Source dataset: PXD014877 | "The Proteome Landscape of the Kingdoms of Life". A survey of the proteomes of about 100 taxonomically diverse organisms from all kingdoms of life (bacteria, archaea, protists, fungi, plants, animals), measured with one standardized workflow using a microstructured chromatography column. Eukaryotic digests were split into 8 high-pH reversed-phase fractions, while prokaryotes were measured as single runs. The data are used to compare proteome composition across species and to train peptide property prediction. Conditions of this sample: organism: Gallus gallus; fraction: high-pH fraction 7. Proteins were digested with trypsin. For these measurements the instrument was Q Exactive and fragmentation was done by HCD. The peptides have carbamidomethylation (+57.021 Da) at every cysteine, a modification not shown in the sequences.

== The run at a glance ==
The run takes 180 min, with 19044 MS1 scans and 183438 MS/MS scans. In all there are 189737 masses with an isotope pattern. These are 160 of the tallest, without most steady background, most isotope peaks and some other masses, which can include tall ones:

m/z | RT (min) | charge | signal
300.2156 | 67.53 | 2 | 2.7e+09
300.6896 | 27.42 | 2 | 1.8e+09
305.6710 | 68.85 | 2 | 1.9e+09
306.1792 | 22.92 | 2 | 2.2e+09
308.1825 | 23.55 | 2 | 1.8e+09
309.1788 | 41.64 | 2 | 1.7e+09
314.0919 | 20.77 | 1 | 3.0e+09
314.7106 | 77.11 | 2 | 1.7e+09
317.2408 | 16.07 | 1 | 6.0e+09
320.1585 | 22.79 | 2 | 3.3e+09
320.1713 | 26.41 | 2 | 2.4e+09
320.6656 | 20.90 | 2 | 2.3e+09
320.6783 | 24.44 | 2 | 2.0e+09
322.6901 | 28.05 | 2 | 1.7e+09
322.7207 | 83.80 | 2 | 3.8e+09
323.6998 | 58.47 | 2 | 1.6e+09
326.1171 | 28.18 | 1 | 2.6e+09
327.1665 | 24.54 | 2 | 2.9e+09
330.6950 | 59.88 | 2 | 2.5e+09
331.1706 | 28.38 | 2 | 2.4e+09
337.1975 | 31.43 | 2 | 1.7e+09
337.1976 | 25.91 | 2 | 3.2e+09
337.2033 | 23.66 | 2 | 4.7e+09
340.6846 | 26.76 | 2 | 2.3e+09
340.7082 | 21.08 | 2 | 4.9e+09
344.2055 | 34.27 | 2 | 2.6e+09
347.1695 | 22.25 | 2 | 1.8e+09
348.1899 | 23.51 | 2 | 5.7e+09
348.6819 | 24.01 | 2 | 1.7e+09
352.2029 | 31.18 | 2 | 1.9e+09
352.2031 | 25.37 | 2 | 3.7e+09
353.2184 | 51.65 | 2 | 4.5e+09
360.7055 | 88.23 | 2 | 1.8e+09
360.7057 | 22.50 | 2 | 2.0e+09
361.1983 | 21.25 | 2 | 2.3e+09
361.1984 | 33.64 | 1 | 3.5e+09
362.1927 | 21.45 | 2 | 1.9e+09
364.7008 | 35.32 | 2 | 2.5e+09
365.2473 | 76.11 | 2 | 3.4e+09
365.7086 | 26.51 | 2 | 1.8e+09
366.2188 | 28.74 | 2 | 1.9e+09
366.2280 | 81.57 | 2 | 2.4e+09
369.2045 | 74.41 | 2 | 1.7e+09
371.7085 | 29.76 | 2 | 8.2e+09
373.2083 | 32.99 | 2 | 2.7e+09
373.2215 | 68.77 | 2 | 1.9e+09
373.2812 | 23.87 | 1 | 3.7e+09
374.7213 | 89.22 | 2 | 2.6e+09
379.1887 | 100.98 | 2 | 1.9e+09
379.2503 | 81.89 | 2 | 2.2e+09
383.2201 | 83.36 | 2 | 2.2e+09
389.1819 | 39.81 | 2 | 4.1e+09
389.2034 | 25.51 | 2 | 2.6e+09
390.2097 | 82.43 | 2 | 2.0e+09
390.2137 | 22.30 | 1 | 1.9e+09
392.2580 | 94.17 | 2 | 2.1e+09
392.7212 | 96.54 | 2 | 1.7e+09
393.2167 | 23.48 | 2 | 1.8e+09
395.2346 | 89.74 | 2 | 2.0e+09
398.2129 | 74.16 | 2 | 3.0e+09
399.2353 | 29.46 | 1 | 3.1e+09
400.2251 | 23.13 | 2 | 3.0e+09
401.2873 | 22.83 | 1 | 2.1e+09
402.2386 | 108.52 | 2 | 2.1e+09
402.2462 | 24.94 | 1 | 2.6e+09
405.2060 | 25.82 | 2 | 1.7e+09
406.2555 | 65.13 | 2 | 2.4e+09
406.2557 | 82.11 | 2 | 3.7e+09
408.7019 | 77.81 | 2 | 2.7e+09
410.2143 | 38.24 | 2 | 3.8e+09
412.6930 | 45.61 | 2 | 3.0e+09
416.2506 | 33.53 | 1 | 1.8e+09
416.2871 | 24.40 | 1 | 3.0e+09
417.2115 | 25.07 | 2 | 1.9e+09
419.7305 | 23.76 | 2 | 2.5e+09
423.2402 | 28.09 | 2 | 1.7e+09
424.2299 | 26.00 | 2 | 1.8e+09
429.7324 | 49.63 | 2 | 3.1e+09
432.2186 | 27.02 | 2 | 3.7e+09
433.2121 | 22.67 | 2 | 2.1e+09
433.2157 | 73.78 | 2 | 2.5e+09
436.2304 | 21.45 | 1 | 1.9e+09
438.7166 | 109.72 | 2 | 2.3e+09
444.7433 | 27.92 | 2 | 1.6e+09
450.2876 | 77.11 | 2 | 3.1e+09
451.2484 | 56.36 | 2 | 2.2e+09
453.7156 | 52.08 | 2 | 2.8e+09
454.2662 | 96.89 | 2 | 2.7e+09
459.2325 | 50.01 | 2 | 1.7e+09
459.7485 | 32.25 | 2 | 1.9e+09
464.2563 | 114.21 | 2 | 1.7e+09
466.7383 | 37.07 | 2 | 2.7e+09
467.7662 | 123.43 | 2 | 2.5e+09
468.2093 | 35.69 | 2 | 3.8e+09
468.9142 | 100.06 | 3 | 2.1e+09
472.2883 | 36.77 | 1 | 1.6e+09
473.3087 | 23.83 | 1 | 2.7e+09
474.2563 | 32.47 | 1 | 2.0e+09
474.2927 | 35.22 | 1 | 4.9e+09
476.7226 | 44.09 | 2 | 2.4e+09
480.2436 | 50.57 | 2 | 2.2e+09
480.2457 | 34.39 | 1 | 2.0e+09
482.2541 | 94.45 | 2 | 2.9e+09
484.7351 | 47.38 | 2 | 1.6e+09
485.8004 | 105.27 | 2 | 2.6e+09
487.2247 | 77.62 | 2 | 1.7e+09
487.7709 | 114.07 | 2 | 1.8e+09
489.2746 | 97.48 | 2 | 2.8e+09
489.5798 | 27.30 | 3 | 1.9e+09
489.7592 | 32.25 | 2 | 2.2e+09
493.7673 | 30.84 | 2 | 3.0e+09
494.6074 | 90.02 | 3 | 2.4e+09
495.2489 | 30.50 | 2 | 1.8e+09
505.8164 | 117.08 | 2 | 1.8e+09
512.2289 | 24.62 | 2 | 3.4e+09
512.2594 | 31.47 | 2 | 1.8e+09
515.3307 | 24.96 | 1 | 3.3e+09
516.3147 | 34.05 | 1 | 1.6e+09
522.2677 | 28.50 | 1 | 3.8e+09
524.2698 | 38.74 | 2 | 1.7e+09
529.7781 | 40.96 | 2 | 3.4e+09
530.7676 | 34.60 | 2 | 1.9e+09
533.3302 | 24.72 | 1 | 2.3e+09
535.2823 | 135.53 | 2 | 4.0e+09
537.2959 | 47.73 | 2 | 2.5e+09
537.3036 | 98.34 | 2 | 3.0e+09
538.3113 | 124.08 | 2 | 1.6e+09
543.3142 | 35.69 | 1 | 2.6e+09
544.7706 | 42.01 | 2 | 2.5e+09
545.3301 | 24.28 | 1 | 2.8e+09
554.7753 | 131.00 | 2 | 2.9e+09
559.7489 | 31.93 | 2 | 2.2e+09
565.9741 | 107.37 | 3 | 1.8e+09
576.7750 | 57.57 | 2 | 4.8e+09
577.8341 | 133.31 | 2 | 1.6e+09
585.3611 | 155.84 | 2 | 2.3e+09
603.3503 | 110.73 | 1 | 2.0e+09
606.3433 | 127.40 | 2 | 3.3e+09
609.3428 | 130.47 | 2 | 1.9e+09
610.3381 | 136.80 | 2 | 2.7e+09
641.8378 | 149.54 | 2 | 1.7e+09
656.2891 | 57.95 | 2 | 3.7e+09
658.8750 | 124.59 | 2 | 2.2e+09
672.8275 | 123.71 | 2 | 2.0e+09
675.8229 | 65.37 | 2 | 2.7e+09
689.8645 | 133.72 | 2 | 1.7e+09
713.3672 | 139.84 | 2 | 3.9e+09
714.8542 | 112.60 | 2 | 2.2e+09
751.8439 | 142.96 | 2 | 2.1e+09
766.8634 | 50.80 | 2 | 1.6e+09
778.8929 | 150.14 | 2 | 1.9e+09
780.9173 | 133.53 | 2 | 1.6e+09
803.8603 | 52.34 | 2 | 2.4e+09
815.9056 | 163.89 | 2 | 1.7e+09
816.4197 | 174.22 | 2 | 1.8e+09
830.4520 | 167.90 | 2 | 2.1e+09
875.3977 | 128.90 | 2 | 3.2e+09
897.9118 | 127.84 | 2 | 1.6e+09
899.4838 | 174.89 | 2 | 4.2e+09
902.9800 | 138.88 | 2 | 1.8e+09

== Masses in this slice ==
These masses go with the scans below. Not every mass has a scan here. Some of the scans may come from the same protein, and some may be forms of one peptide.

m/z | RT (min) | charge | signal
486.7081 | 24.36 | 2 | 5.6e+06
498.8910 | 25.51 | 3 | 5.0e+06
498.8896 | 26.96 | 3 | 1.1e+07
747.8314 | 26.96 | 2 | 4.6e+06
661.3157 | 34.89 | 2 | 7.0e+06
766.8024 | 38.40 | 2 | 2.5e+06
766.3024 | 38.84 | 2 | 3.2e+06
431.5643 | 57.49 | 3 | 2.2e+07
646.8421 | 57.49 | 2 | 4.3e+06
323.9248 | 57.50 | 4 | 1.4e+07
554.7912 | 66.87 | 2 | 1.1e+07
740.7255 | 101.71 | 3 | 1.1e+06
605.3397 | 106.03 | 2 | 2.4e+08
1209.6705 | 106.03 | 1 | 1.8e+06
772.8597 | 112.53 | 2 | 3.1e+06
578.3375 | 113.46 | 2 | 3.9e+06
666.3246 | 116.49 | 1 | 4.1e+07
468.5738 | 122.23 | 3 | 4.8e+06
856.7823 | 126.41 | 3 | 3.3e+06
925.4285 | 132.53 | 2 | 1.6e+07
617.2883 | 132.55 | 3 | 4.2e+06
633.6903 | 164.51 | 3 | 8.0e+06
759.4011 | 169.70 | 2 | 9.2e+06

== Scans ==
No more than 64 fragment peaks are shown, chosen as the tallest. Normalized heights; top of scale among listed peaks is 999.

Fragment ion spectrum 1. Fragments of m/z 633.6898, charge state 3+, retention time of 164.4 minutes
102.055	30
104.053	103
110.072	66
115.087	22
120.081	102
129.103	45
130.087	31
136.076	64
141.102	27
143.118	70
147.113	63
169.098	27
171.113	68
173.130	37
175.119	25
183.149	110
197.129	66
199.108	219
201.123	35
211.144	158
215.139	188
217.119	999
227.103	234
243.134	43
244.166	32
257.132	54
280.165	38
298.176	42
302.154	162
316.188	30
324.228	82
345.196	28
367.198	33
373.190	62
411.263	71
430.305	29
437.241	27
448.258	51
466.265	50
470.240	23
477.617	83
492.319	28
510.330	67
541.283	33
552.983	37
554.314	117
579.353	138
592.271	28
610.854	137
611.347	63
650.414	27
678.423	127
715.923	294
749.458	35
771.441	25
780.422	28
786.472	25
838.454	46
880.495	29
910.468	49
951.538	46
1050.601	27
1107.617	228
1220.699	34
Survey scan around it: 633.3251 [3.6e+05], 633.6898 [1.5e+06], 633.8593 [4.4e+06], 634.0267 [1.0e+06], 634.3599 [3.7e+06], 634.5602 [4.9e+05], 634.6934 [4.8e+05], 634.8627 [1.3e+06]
Annotation: y1 +K = 147.113, y4 +GLL = 430.305, y7 +LQD = 786.472, y10 +PSH = 1107.617, y10(2+) = 554.314, y11 +L = 1220.699, y11(2+) = 610.854, y13(2+) +PI = 715.923, y15(3+) +PE = 552.983, b2 +EL = 243.134, y1-18 = 129.103, y1-17 = 130.087, y14-18(2+) = 771.441, a1 = 102.055, a2 = 215.139, int(LPS-18) = 280.165, int(LPS) = 298.176, int(PIL) = 324.228, int(ILPS) = 411.263, int(LPEP) = 437.241, Imm-H = 110.072
Likeliest peptide: ELPEPILPSHLQDGLLK [90%]
From: Rho GTPase activating protein 11B (ARHGAP11B, A0A8V0ZDX3)

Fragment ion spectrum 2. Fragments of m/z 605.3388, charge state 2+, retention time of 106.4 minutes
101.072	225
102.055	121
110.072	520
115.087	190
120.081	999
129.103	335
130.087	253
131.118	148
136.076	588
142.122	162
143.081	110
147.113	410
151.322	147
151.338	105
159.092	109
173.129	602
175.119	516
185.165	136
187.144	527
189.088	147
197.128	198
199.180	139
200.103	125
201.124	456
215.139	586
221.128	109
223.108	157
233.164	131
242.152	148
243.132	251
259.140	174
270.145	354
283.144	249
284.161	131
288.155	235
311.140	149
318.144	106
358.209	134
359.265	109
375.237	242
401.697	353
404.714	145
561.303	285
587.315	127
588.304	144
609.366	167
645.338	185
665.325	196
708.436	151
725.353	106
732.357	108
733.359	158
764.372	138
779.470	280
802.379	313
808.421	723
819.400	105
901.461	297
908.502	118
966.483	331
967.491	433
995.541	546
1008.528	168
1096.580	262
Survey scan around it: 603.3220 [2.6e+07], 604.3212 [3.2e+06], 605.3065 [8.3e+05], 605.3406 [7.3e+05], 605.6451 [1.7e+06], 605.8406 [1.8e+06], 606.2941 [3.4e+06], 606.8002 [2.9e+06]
Annotation: y1 +K = 147.113, y3 +LV = 359.265, y5 +SY = 609.366, y6 +V = 708.436, y7 +A = 779.470, y8 +E = 908.502, y9 +S = 995.541, y10 +T = 1096.580, b2 +IT = 215.139, y1-18 = 129.103, y1-17 = 130.087, b2-18 = 197.128, b3-18 = 284.161, a2 = 187.144, Imm-E = 102.055, Imm-Y = 136.076
Likeliest peptide: ITSEAVSYLVK [99%]
From: Replication factor C subunit 4 (RFC4, A0A1L1RUB9)

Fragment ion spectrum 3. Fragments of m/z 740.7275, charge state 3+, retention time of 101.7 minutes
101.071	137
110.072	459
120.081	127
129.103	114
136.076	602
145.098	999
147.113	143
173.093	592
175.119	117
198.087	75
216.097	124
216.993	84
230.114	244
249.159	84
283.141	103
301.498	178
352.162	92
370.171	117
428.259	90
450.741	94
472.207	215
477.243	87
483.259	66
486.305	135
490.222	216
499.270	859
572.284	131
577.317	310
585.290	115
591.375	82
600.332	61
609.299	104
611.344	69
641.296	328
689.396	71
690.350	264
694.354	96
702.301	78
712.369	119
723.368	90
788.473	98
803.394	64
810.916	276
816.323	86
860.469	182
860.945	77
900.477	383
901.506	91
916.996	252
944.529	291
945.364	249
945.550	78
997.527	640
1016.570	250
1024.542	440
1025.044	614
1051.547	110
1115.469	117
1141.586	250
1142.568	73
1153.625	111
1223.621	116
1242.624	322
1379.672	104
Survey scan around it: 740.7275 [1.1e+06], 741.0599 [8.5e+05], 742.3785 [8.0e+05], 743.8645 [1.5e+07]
Annotation: y1 +R = 175.119, y4 +PTL = 486.305, y8 = 900.477, y8(2+) = 450.741, y9 +P = 997.527, y9(2+) = 499.270, y11 +GS = 1141.586, y12 +T = 1242.624, y13 +H = 1379.672, y13(2+) = 690.350, y15(2+) +LQ = 810.916, y16(2+) +V = 860.469, y17(2+) +L = 916.996, y20(2+) +GSA = 1024.542, b2 +TA = 173.093, b3 +G = 230.114, b7 = 600.332, b13 = 1223.621, y21-17(2+) = 1051.547, b5-18 = 370.171, b6-18 = 483.259, a2 = 145.098, int(AGS-18) = 198.087, int(AGS) = 216.097, Imm-Q = 101.071, Imm-H = 110.072, y20(2+) 13C = 1025.044
Likeliest peptide: TAGSALVLQHTGSPPSTEPTLR [99%]
From: 5'-3' exonuclease PLD3 (PLD3, A0A8V0Y661)

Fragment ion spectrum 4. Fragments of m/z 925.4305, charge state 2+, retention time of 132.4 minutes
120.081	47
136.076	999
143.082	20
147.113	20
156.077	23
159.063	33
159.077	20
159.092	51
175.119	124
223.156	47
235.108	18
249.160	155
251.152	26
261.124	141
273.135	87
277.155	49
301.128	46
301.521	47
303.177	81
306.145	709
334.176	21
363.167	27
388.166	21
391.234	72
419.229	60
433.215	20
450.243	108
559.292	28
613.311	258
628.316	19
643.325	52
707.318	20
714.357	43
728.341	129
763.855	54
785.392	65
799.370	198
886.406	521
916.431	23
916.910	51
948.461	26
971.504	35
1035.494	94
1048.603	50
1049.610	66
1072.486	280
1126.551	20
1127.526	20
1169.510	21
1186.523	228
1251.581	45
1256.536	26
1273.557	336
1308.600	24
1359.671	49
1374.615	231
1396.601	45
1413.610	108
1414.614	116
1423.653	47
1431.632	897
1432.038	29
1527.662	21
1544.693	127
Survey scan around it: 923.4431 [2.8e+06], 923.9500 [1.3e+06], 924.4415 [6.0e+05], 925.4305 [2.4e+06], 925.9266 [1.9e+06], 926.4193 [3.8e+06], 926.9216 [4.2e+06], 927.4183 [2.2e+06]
Annotation: y1 +R = 175.119, y2 +Q = 303.177, y3 +F = 450.243, y4 +Y = 613.311, y5 +D = 728.341, y6 +A = 799.370, y7 +S = 886.406, y8 +W = 1072.486, y9 +N = 1186.523, y10 +S = 1273.557, y11 +T = 1374.615, y12 +G = 1431.632, y13 +I = 1544.693, b2 +AA = 143.082, b3 +Y = 306.145, b4 +I = 419.229, y3-17 = 433.215, y9-17 = 1169.510, y10-17 = 1256.536, y12-18 = 1413.610, y12-17 = 1414.614, y12-18(2+) = 707.318, y13-18(2+) = 763.855, b6-18 = 559.292, a4 = 391.234, prec-18(2+) = 916.431, prec-17(2+) = 916.910, int(GT) = 159.077, int(AY) = 235.108, int(YI-28) = 249.160, int(YI) = 277.155, int(YIG) = 334.176, Imm-F = 120.081, Imm-Y = 136.076, Imm-W = 159.092
Likeliest peptide: AAYIGTSNWSADYFQR [99%]
From: 5'-3' exonuclease PLD3 (PLD3, A0A8V0Y661)
Likely co-fragmented peptide: NWQDSSVSYAAGALM(+15.99)VH (2+), giving y1 = 156.077, b2 = 301.128, y6 = 643.325, y7 = 714.357, y9 = 948.461, y10 = 1035.494, y14 = 1423.653

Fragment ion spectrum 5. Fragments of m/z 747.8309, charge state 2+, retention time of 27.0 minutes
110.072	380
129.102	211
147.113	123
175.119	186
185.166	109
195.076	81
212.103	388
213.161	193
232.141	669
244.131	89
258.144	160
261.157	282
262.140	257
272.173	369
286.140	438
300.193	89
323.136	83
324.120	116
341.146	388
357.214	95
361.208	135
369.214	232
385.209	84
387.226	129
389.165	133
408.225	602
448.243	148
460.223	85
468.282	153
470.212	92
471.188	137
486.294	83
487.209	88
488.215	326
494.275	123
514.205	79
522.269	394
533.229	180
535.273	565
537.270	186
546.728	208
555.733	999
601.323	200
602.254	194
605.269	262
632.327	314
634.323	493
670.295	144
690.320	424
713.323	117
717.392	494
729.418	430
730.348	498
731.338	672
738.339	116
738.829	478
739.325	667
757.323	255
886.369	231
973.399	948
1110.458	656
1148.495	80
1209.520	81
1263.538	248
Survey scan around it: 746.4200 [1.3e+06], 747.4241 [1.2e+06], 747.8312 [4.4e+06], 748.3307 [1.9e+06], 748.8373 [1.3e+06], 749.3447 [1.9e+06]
Annotation: y1 +R = 175.119, y2 +G = 232.141, y5 +GED = 533.229, y6 +H = 670.295, y7 +S = 757.323, y8 +E = 886.369, y9 +S = 973.399, y9(2+) = 487.209, y10 +H = 1110.458, y10(2+) = 555.733, y11 +V = 1209.520, y11(2+) = 605.269, y13(2+) +GL = 690.320, b3 +N(+0.98)GL = 286.140, b4 +V = 385.209, b5 +H = 522.269, b7 +SE = 738.339, b11 = 1148.495, b12 +D = 1263.538, y10-18(2+) = 546.728, a3 = 258.144, a4 = 357.214, a5 = 494.275, prec-18(2+) = 738.829, prec-17(2+) = 739.325, int(LV-28) = 185.166, int(LV) = 213.161, Imm-H = 110.072
Likeliest peptide: N(+0.98)GLVHSESHGEDGR [99%]
From: Transmembrane protein 106B (TMEM106B, A0A1D5PUI5)

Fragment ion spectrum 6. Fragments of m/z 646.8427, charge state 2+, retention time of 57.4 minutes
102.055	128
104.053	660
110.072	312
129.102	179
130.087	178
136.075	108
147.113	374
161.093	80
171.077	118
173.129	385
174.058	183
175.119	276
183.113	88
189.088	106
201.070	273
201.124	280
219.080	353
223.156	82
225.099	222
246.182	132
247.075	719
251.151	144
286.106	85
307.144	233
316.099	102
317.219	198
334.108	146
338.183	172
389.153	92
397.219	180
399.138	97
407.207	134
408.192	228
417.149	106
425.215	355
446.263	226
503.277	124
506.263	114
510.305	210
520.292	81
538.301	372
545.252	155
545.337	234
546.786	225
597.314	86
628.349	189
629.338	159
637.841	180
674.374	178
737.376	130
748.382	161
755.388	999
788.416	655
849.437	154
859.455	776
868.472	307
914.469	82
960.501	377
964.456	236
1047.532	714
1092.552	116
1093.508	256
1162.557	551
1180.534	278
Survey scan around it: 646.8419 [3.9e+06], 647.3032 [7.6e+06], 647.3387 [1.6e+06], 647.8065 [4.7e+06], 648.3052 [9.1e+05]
Annotation: y1 +K = 147.113, y2 +C = 307.144, y3 +T = 408.192, y4 +H = 545.252, y6 +PI = 755.388, y7 +L = 868.472, y9(2+) +SH = 546.786, b2 +SL = 201.124, b4 +SH = 425.215, b5 +L = 538.301, y1-18 = 129.102, y1-17 = 130.087, y6-18 = 737.376, b2-18 = 183.113, b4-18 = 407.207, b5-18 = 520.292, a2 = 173.129, a4 = 397.219, a5 = 510.305, prec-18(2+) = 637.841, int(LSH) = 338.183, Imm-H = 110.072
Likeliest peptide: SLSHLPIHTCK [99%]
From: Transmembrane protein 106B (TMEM106B, A0A1D5PUI5)
Likely co-fragmented peptide: MDSTANEVEAVK (2+), giving y2 = 246.182, b2 = 247.075, y3 = 317.219, b3 = 334.108, y4 = 446.263, y6 = 674.374, y7 = 788.416, y8 = 859.455, y9 = 960.501, y10 = 1047.532, y11 = 1162.557

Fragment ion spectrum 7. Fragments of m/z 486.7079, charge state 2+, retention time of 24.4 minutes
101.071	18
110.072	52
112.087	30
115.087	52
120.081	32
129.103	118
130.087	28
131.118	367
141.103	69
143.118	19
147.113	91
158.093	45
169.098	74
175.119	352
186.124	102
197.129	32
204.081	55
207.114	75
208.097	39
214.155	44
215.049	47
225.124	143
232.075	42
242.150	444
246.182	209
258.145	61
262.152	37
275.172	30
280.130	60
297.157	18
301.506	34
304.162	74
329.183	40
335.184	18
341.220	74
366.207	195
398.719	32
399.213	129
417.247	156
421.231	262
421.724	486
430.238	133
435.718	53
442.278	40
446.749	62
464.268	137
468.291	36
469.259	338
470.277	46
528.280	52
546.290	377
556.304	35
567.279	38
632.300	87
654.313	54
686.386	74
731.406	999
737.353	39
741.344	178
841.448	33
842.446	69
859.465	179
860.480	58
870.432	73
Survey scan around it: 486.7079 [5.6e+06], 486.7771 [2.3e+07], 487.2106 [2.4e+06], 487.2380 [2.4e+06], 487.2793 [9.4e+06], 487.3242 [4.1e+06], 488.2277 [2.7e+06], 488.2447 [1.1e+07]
Annotation: y1 +K = 147.113, y5 = 567.279, y6 +S = 654.313, y7 +S = 741.344, b2 +AC = 232.075, y1-18 = 129.103, y1-17 = 130.087, y2-18 = 258.145, a2 = 204.081, Imm-F = 120.081
Likeliest peptide: ACSSGSFEK [75%]; else none of these [25%]
From: Replication factor C subunit 4 (RFC4, A0A1L1RUB9), if the peptide is right

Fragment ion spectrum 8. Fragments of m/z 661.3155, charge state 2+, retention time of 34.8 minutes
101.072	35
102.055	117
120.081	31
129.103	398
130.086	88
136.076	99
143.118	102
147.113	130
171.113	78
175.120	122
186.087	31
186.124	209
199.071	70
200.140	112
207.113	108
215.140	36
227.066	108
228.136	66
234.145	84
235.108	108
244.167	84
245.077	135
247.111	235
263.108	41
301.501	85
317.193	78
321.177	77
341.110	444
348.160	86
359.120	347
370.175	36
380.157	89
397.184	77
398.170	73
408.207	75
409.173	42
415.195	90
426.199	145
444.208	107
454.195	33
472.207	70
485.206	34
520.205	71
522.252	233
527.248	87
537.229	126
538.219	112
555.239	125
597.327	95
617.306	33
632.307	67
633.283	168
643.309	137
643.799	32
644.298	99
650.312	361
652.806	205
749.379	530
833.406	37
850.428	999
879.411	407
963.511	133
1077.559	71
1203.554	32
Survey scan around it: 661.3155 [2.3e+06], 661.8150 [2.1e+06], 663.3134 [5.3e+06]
Annotation: y1 +K = 147.113, y2 +S = 234.145, y3 +S = 321.177, y4 +S = 408.207, y5 +N = 522.252, y6 +Q = 650.312, y7 +V = 749.379, y8 +T = 850.428, y9 +L = 963.511, y10 +N = 1077.559, b2 +ED = 245.077, b3 +N = 359.120, b4 +L = 472.207, y1-18 = 129.103, y1-17 = 130.086, y6-18 = 632.307, y6-17 = 633.283, y8-17 = 833.406, b2-18 = 227.066, b3-18 = 341.110, b4-18 = 454.195, b5-18 = 555.239, a1 = 102.055, a4 = 444.208, prec-17(2+) = 652.806, int(NL-28) = 200.140, int(LT) = 215.140, int(NL) = 228.136, Imm-Q = 101.072
Likeliest peptide: EDNLTVQNSSSK [99%]
From: Rho GTPase activating protein 11B (ARHGAP11B, A0A8V0ZDX3)

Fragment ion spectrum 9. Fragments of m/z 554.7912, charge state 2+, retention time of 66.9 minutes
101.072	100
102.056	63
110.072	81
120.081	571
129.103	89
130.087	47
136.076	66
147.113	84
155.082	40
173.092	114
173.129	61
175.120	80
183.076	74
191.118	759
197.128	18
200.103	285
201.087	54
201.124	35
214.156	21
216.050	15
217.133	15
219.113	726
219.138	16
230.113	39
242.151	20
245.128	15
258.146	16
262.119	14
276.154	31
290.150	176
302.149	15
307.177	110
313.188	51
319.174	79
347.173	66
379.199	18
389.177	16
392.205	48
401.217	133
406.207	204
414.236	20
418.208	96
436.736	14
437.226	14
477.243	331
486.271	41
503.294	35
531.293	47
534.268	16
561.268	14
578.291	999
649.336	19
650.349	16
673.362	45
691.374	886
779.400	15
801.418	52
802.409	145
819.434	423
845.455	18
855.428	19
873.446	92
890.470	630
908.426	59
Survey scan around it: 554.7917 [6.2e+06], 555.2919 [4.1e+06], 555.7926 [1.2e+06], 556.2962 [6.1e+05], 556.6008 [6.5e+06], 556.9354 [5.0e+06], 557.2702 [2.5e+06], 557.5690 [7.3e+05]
Annotation: y1 +R = 175.120, y3 +GS = 319.174, y4 +S = 406.207, y5 +A = 477.243, y6 +T = 578.291, y7 +L = 691.374, y8 +Q = 819.434, y9 +A = 890.470, b2 +AF = 219.113, b3 +A = 290.150, b4 +Q = 418.208, b5 +L = 531.293, y2-17 = 245.128, y3-17 = 302.149, y4-17 = 389.177, y6-17 = 561.268, y7-18 = 673.362, y8-18 = 801.418, y8-17 = 802.409, y8-18(2+) = 401.217, y9-17 = 873.446, y9-18(2+) = 436.736, y9-17(2+) = 437.226, a2 = 191.118, int(TA-18) = 155.082, int(TA) = 173.092, int(AQ) = 200.103, int(QL-28) = 214.156, int(QL) = 242.151, int(AQL) = 313.188, int(FAQ) = 347.173, int(AQLT) = 414.236, Imm-Q = 101.072, Imm-F = 120.081
Likeliest peptide: AFAQLTASGSR [99%]
From: Replication factor C subunit 4 (RFC4, A0A1L1RUB9)

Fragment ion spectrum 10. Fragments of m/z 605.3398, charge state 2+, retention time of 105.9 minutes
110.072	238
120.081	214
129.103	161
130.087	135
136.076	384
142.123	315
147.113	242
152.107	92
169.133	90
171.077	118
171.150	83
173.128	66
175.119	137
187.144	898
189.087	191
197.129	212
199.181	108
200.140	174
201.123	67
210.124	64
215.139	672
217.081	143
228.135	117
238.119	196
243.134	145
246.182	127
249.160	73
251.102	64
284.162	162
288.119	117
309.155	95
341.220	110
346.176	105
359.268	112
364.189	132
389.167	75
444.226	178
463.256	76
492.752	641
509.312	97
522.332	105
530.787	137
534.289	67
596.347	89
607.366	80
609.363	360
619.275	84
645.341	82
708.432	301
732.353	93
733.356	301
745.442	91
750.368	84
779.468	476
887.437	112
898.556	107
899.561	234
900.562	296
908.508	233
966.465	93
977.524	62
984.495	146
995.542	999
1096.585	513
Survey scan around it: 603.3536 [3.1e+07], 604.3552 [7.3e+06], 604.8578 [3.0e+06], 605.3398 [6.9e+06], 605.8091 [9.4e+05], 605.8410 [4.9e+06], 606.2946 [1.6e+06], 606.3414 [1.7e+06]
Same precursor as scan 2. Recurring here: that scan's y1, y3, y5, y6, y7, y8, y9 and y10.
Annotation: y1 +K = 147.113, y2 +V = 246.182, y3 +L = 359.268, y4 +Y = 522.332, y5 +S = 609.363, y6 +V = 708.432, y7 +A = 779.468, y8 +E = 908.508, y9 +S = 995.542, y10 +T = 1096.585, b2 +IT = 215.139, y1-18 = 129.103, y1-17 = 130.087, y9-18 = 977.524, b2-18 = 197.129, b3-18 = 284.162, a2 = 187.144, int(TS-18) = 171.077, int(TS) = 189.087, int(SE) = 217.081, int(SY) = 251.102, int(SEA) = 288.119, int(SYL-18) = 346.176, int(SYL) = 364.189, int(TSEA) = 389.167, int(VSYL) = 463.256, Imm-Y = 136.076
Likeliest peptide: ITSEAVSYLVK [99%]
From: Replication factor C subunit 4 (RFC4, A0A1L1RUB9)

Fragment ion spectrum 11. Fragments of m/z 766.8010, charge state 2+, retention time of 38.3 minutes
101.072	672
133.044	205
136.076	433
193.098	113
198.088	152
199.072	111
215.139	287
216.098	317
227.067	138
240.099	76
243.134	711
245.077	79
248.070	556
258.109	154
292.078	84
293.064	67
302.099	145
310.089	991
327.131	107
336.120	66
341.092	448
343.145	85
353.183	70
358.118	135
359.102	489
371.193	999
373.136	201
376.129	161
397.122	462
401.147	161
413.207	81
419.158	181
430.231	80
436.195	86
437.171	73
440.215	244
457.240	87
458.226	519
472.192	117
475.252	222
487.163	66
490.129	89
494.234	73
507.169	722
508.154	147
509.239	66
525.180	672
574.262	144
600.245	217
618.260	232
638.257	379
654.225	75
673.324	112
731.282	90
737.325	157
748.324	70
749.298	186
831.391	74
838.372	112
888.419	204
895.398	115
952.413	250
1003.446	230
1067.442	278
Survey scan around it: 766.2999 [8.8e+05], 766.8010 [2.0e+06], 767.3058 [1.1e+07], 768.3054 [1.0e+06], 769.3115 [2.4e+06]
Annotation: y3 +NM(+15.99)R = 436.195, y5 +SD = 638.257, y6 +V = 737.325, y7 +T = 838.372, y8 +G = 895.398, y9 +G = 952.413, y10 +D = 1067.442, b2 +ED = 245.077, b3 +G = 302.099, y5-64 = 574.262, y6-64 = 673.324, y8-64 = 831.391, y9-64 = 888.419, y10-64 = 1003.446, b2-18 = 227.067, Imm-Y = 136.076
Likeliest peptide: EDGYDGGTVSDNM(+15.99)R as its M+1 isotope [90%]
From: Transmembrane protein 106B (TMEM106B, A0A1D5PUI5)

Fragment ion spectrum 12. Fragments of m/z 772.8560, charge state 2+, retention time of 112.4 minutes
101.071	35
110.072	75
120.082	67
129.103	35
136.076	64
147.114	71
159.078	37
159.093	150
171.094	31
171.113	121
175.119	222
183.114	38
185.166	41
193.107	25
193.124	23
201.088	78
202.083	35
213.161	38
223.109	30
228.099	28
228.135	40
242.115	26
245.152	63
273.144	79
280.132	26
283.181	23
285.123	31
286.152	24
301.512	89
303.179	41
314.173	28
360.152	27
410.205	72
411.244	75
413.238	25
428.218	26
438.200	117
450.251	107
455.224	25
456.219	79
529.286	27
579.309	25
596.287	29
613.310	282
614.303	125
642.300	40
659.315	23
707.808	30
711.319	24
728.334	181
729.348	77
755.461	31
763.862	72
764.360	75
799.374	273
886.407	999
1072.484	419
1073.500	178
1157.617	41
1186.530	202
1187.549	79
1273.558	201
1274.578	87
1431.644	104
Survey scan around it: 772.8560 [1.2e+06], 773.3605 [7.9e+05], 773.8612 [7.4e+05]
Relative to scan 4, the neutral mass is about 305.15 Da lighter. The peaks in common include scan 4's y4, y5, y6, y7, y8, y9, y10 and y12.
Annotation: y1 +R = 175.119, y2 +Q = 303.179, y3 +F = 450.251, y4 +Y = 613.310, y5 +D = 728.334, y6 +A = 799.374, y7 +S = 886.407, y8 +W = 1072.484, y9 +N = 1186.530, y10 +S = 1273.558, y12 +GT = 1431.644, b2 +IG = 171.113, b6 = 659.315, y2-17 = 286.152, y4-17 = 596.287, y5-17 = 711.319, y12-17(2+) = 707.808, b5-18 = 455.224, prec-18(2+) = 763.862, int(GT) = 159.078, int(SN) = 202.083, int(GTSN) = 360.152, Imm-Q = 101.071, Imm-F = 120.082, Imm-Y = 136.076, Imm-W = 159.093, prec-18(2+) 13C = 764.360
Likeliest peptide: IGTSNWSADYFQR [99%]
From: 5'-3' exonuclease PLD3 (PLD3, A0A8V0Y661)

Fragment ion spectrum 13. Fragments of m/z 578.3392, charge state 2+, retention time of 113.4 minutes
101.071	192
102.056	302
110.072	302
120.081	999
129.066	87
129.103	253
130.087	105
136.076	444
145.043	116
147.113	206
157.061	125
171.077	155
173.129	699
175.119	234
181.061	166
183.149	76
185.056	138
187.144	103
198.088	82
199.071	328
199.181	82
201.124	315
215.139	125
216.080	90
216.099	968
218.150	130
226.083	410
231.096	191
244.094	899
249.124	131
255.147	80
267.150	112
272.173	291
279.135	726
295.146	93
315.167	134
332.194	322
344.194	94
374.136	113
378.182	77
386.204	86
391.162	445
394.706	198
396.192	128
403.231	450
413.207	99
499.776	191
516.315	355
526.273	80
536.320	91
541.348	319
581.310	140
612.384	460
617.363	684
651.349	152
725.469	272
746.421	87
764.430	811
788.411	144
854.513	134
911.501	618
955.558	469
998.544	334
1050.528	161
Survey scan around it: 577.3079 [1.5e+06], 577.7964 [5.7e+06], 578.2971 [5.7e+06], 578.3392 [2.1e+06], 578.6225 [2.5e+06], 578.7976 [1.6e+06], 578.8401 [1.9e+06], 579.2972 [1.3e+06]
Annotation: y1 +R = 175.119, y2 +P = 272.173, y5 +GVI = 541.348, y6 +A = 612.384, y7 +I = 725.469, y8 +E = 854.513, y9 +T = 955.558, b2 +TV = 201.124, y2-17 = 255.147, b4-18 = 413.207, a2 = 173.129, Imm-E = 102.056
Likeliest peptide: TVTEIAGVIPR [99%]
From: Replication factor C subunit 4 (RFC4, A0A1L1RUB9)
Likely co-fragmented peptide: NEFFTLANAK (2+), giving y1 = 147.113, y2 = 218.150, b2 = 244.094, y3 = 332.194, b3 = 391.162, y4 = 403.231, y5 = 516.315, y6 = 617.363, y7 = 764.430, y8 = 911.501

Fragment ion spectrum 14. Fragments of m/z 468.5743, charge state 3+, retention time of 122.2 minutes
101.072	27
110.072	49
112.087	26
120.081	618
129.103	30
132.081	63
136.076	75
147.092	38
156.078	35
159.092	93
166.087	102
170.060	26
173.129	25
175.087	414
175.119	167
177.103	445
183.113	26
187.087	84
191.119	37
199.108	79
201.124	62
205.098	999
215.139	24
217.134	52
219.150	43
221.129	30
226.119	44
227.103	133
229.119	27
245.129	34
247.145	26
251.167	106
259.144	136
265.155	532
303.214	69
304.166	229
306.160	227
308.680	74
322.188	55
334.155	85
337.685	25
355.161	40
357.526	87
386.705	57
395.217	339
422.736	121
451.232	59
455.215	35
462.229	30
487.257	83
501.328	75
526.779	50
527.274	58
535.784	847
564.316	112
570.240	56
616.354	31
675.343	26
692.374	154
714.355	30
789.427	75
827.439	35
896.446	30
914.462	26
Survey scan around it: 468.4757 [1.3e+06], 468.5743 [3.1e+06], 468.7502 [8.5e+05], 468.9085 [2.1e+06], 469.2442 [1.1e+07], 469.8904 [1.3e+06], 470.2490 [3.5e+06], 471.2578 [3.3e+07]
Annotation: y1 +R = 175.119, y4 +GLR = 501.328, y4(2+) = 251.167, y5 +D = 616.354, y5(2+) = 308.680, y7(2+) +ID = 422.736, y8(2+) +E = 487.257, y9(2+) +P = 535.784, y9(3+) = 357.526, b2 +FW = 334.155, y6-17 = 714.355, y7-17 = 827.439, y9-18(2+) = 526.779, y9-17(2+) = 527.274, a2 = 306.160, int(PEID) = 455.215, int(PEIDD) = 570.240, Imm-R-17 = 112.087, Imm-F = 120.081, Imm-W = 159.092
Likeliest peptide: FWPEIDDGLRR [99%]
From: 5'-3' exonuclease PLD3 (PLD3, A0A8V0Y661)

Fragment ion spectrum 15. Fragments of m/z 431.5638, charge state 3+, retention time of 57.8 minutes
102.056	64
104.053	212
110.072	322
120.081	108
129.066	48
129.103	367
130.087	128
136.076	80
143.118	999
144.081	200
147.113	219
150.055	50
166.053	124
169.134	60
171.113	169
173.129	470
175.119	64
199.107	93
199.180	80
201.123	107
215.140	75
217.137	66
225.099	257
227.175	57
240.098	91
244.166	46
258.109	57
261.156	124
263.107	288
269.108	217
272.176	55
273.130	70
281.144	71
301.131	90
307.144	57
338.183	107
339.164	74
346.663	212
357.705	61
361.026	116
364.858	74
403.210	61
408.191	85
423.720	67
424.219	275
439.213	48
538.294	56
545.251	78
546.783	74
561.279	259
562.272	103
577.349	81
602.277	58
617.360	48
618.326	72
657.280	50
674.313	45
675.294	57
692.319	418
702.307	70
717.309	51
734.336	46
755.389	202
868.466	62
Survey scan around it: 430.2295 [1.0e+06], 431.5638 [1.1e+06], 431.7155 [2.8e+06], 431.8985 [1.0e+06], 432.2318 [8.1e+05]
The same neutral mass as scan 6, in a different charge state and at about the same time. The peaks in common include scan 6's b5, y1, y2, y3, y4, y6, y7 and y9(2+).
Annotation: y1 +K = 147.113, y2 +C = 307.144, y3 +T = 408.191, y4 +H = 545.251, y4(2+) = 273.130, y6 +PI = 755.389, y7 +L = 868.466, y9(2+) +SH = 546.783, y9(3+) = 364.858, b2 +SL = 201.123, b5 +SHL = 538.294, y1-18 = 129.103, y1-17 = 130.087, a2 = 173.129, int(LSH) = 338.183, Imm-H = 110.072
Likeliest peptide: SLSHLPIHTCK [99%]
From: Transmembrane protein 106B (TMEM106B, A0A1D5PUI5)

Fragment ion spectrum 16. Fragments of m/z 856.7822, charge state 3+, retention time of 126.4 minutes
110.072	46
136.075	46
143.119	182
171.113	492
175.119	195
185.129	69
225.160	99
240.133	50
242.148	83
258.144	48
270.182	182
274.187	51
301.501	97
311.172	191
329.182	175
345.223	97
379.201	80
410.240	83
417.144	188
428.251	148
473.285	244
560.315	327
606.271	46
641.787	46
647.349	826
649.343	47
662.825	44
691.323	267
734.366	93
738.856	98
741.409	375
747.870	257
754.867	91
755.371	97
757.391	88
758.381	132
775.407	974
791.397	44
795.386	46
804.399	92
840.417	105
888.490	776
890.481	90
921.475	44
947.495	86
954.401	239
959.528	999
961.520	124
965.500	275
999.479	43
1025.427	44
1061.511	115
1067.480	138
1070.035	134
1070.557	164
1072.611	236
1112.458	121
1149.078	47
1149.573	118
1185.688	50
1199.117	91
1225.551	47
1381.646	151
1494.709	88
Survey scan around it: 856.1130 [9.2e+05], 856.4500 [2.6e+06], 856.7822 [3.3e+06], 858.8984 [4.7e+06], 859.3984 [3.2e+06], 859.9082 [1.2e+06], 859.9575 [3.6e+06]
Annotation: y1 +R = 175.119, y2 +V = 274.187, y3 +A = 345.223, y5 +GA = 473.285, y6 +S = 560.315, y7 +S = 647.349, y8 +Q = 775.407, y9 +L = 888.490, y10 +A = 959.528, y11 +L = 1072.611, y12 +L = 1185.688, y21(2+) = 1070.035, y23(2+) +SA = 1149.078, b2 +VA = 171.113, b3 +V = 270.182, b5 +SA = 428.251, b10 = 965.500, b14 = 1381.646, b14(2+) = 691.323, b15 +L = 1494.709, b15(2+) = 747.870, b16(2+) +L = 804.399, y8-18 = 757.391, y8-17 = 758.381, y8-18(2+) = 379.201, b5-18 = 410.240, b10-18 = 947.495, b15-18(2+) = 738.856, a2 = 143.119, int(LA) = 185.129, int(AVS-18) = 240.133, int(LQ) = 242.148, int(AVS) = 258.144, int(LQS-18) = 311.172, int(LQS) = 329.182, int(PM(+15.99)GD) = 417.144, Imm-H = 110.072, y23(2+) 13C = 1149.573
Likeliest peptide: VAVSAPTHTTPM(+15.99)GDLLALQSSGAAVR as its M+2 isotope [99%]
From: 5'-3' exonuclease PLD3 (PLD3, A0A8V0Y661)

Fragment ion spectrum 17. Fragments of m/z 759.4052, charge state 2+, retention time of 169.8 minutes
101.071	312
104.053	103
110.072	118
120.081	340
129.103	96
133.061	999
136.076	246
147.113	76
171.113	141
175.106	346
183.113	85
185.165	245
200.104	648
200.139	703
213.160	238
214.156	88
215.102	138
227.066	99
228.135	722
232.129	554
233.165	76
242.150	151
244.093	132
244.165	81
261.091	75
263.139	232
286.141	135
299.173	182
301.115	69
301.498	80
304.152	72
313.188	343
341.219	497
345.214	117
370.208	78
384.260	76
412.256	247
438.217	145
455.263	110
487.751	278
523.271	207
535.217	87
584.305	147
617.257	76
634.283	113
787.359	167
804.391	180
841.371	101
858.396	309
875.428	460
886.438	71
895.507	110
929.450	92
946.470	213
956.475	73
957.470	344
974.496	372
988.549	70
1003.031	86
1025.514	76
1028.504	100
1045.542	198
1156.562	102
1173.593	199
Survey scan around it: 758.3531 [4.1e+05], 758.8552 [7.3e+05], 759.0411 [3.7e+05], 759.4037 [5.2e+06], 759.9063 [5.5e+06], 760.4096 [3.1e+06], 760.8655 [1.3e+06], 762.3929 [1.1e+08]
Annotation: y1 +N = 133.061, y2 +V = 232.129, y3 +L = 345.214, b2 +NL = 228.135, b3 +I = 341.219, b4 +N = 455.263, b5 +E = 584.305, b7 +GY = 804.391, b8 +A = 875.428, b9 +V = 974.496, b10 +A = 1045.542, b11 +Q = 1173.593, y2-17 = 215.102, b7-17 = 787.359, b8-17 = 858.396, b9-17 = 957.470, b10-17 = 1028.504, b11-17 = 1156.562, a2 = 200.139, int(AV) = 171.113, int(LV-28) = 185.165, int(AQ) = 200.104, int(LV) = 213.160, int(QL-28) = 214.156, int(QL) = 242.150, int(NE) = 244.093, int(VAQ) = 299.173, int(NEG) = 301.115, int(AQL) = 313.188, int(AVAQ) = 370.208, int(VAQL) = 412.256, Imm-Q = 101.071, Imm-Y = 136.076
Likeliest peptide: NLINEGYAVAQLVN [99%]
From: Replication factor C subunit 4 (RFC4, A0A1L1RUB9)

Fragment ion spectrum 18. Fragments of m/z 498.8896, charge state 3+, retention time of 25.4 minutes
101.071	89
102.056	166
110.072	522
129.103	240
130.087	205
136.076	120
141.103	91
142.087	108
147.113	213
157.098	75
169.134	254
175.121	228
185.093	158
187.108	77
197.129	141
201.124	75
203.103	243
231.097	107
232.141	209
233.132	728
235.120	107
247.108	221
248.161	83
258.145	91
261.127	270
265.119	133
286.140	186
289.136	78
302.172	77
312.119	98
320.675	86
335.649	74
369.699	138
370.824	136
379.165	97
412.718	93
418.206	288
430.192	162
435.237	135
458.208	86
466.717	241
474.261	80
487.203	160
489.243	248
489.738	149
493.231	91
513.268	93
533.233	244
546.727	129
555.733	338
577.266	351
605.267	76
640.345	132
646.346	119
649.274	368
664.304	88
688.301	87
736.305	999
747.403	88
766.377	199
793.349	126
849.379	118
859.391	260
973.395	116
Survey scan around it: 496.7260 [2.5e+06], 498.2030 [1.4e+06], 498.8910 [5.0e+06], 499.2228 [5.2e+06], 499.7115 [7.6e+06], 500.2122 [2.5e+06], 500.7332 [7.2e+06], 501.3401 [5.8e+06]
The same neutral mass as scan 5, in a different charge state, but 2 min earlier. The peaks in common include that scan's b3, y1, y2, y5, y9, y9(2+), y10(2+) and y11(2+).
Annotation: y1 +R = 175.121, y2 +G = 232.141, y5 +GED = 533.233, y6(2+) +H = 335.649, y7(2+) +S = 379.165, y9 +SE = 973.395, y9(2+) = 487.203, y10(2+) +H = 555.733, y11(2+) +V = 605.267, b3 +N(+0.98)GL = 286.140, y10-18(2+) = 546.727, a3 = 258.145, Imm-E = 102.056, Imm-H = 110.072
Likeliest peptide: N(+0.98)GLVHSESHGEDGR [98%]
From: Transmembrane protein 106B (TMEM106B, A0A1D5PUI5)

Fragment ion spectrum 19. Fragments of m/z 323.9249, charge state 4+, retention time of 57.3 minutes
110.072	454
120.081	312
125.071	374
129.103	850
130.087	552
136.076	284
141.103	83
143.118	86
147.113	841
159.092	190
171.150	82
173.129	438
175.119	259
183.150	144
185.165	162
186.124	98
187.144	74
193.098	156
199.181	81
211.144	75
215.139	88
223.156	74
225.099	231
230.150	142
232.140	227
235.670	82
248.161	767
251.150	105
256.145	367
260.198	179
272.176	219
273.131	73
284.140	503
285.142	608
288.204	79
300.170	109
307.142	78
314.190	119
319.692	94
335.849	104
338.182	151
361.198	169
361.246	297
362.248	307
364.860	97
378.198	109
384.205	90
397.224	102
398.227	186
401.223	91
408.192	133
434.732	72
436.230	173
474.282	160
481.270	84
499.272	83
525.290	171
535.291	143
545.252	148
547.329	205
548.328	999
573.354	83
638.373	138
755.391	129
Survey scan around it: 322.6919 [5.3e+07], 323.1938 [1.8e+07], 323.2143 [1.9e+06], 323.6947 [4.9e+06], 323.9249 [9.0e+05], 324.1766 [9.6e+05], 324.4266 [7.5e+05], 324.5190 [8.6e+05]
Same neutral mass as scan 6, in a different charge state and at about the same time. Shared peaks include scan 6's y1, y2, y3, y4 and y6.
Annotation: y1 +K = 147.113, y2 +C = 307.142, y3 +T = 408.192, y4 +H = 545.252, y4(2+) = 273.131, y6 +PI = 755.391, y6(2+) = 378.198, y8(3+) +HL = 335.849, y9(3+) +S = 364.860, y1-18 = 129.103, y1-17 = 130.087, a2 = 173.129, int(LSH) = 338.182, Imm-H = 110.072
Likeliest peptide: SLSHLPIHTCK [99%]
From: Transmembrane protein 106B (TMEM106B, A0A1D5PUI5)

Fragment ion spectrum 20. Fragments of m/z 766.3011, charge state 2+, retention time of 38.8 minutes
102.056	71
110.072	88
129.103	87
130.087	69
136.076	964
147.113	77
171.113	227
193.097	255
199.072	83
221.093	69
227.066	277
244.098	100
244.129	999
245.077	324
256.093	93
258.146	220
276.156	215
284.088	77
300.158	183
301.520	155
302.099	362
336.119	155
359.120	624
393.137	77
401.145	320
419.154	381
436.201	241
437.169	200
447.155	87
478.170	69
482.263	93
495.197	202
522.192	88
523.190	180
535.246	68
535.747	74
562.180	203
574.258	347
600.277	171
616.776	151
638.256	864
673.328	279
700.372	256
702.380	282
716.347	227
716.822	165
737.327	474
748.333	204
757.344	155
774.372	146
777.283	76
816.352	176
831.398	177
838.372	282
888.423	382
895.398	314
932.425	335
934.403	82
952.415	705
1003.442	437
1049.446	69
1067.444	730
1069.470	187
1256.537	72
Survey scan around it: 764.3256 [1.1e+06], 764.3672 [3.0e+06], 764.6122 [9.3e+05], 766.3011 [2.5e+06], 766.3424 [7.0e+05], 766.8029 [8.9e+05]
Annotation: y3 +NM(+15.99)R = 436.201, y5 +SD = 638.256, y6 +V = 737.327, y7 +T = 838.372, y8 +G = 895.398, y9 +G = 952.415, y10 +D = 1067.444, b2 +ED = 245.077, b3 +G = 302.099, y5-64 = 574.258, y6-64 = 673.328, y7-64 = 774.372, y8-64 = 831.398, y9-64 = 888.423, y9-18 = 934.403, y10-64 = 1003.442, y10-18 = 1049.446, b2-18 = 227.066, b3-18 = 284.088, b4-18 = 447.155, b5-18 = 562.180, a1 = 102.056, int(GTV) = 258.146, int(DGY) = 336.119, Imm-Y = 136.076
Likeliest peptide: EDGYDGGTVSDNM(+15.99)R [99%]
From: Transmembrane protein 106B (TMEM106B, A0A1D5PUI5)

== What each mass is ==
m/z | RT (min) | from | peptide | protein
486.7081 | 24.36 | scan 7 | ACSSGSFEK (uncertain) | RFC4, if the peptide is right
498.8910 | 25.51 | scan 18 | N(+0.98)GLVHSESHGEDGR | TMEM106B
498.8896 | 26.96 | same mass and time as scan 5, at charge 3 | N(+0.98)GLVHSESHGEDGR | TMEM106B
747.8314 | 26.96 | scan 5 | N(+0.98)GLVHSESHGEDGR | TMEM106B
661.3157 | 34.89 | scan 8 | EDNLTVQNSSSK | ARHGAP11B
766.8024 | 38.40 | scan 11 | EDGYDGGTVSDNM(+15.99)R as its M+1 isotope | TMEM106B
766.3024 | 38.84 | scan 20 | EDGYDGGTVSDNM(+15.99)R | TMEM106B
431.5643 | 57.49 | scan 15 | SLSHLPIHTCK | TMEM106B
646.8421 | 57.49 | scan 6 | SLSHLPIHTCK | TMEM106B
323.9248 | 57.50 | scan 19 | SLSHLPIHTCK | TMEM106B
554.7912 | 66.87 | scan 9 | AFAQLTASGSR | RFC4
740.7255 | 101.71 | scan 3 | TAGSALVLQHTGSPPSTEPTLR | PLD3
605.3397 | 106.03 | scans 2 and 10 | ITSEAVSYLVK | RFC4
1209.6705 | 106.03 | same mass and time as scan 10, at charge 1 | ITSEAVSYLVK | RFC4
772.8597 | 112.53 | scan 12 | IGTSNWSADYFQR | PLD3
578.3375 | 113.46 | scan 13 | TVTEIAGVIPR | RFC4
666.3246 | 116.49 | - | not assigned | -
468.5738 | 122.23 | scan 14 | FWPEIDDGLRR | PLD3
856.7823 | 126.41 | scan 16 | VAVSAPTHTTPM(+15.99)GDLLALQSSGAAVR as its M+2 isotope | PLD3
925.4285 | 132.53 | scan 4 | AAYIGTSNWSADYFQR | PLD3
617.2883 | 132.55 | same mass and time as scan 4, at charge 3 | AAYIGTSNWSADYFQR | PLD3
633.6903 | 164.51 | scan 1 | ELPEPILPSHLQDGLLK | ARHGAP11B
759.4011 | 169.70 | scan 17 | NLINEGYAVAQLVN | RFC4

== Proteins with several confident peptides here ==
- Scans 1 and 8: 2 peptides of Rho GTPase activating protein 11B (ARHGAP11B, A0A8V0ZDX3). These scans cover residues 128-144 and 713-724 of its 1019 residues.
- Scans 2, 9, 10, 13 and 17: 4 peptides of Replication factor C subunit 4 (RFC4, A0A1L1RUB9). These scans cover residues 123-133, 220-230, 259-269 and 293-306 of its 362 residues. Scan 7 may belong here too.
- Scans 3, 4, 12, 14 and 16: 5 peptides of 5'-3' exonuclease PLD3 (PLD3, A0A8V0Y661). These scans cover residues 146-171, 324-334 and 408-445 of its 482 residues.
- Scans 5, 6, 11, 15, 18, 19 and 20: 3 peptides of Transmembrane protein 106B (TMEM106B, A0A1D5PUI5). These scans cover residues 7-45 of its 278 residues.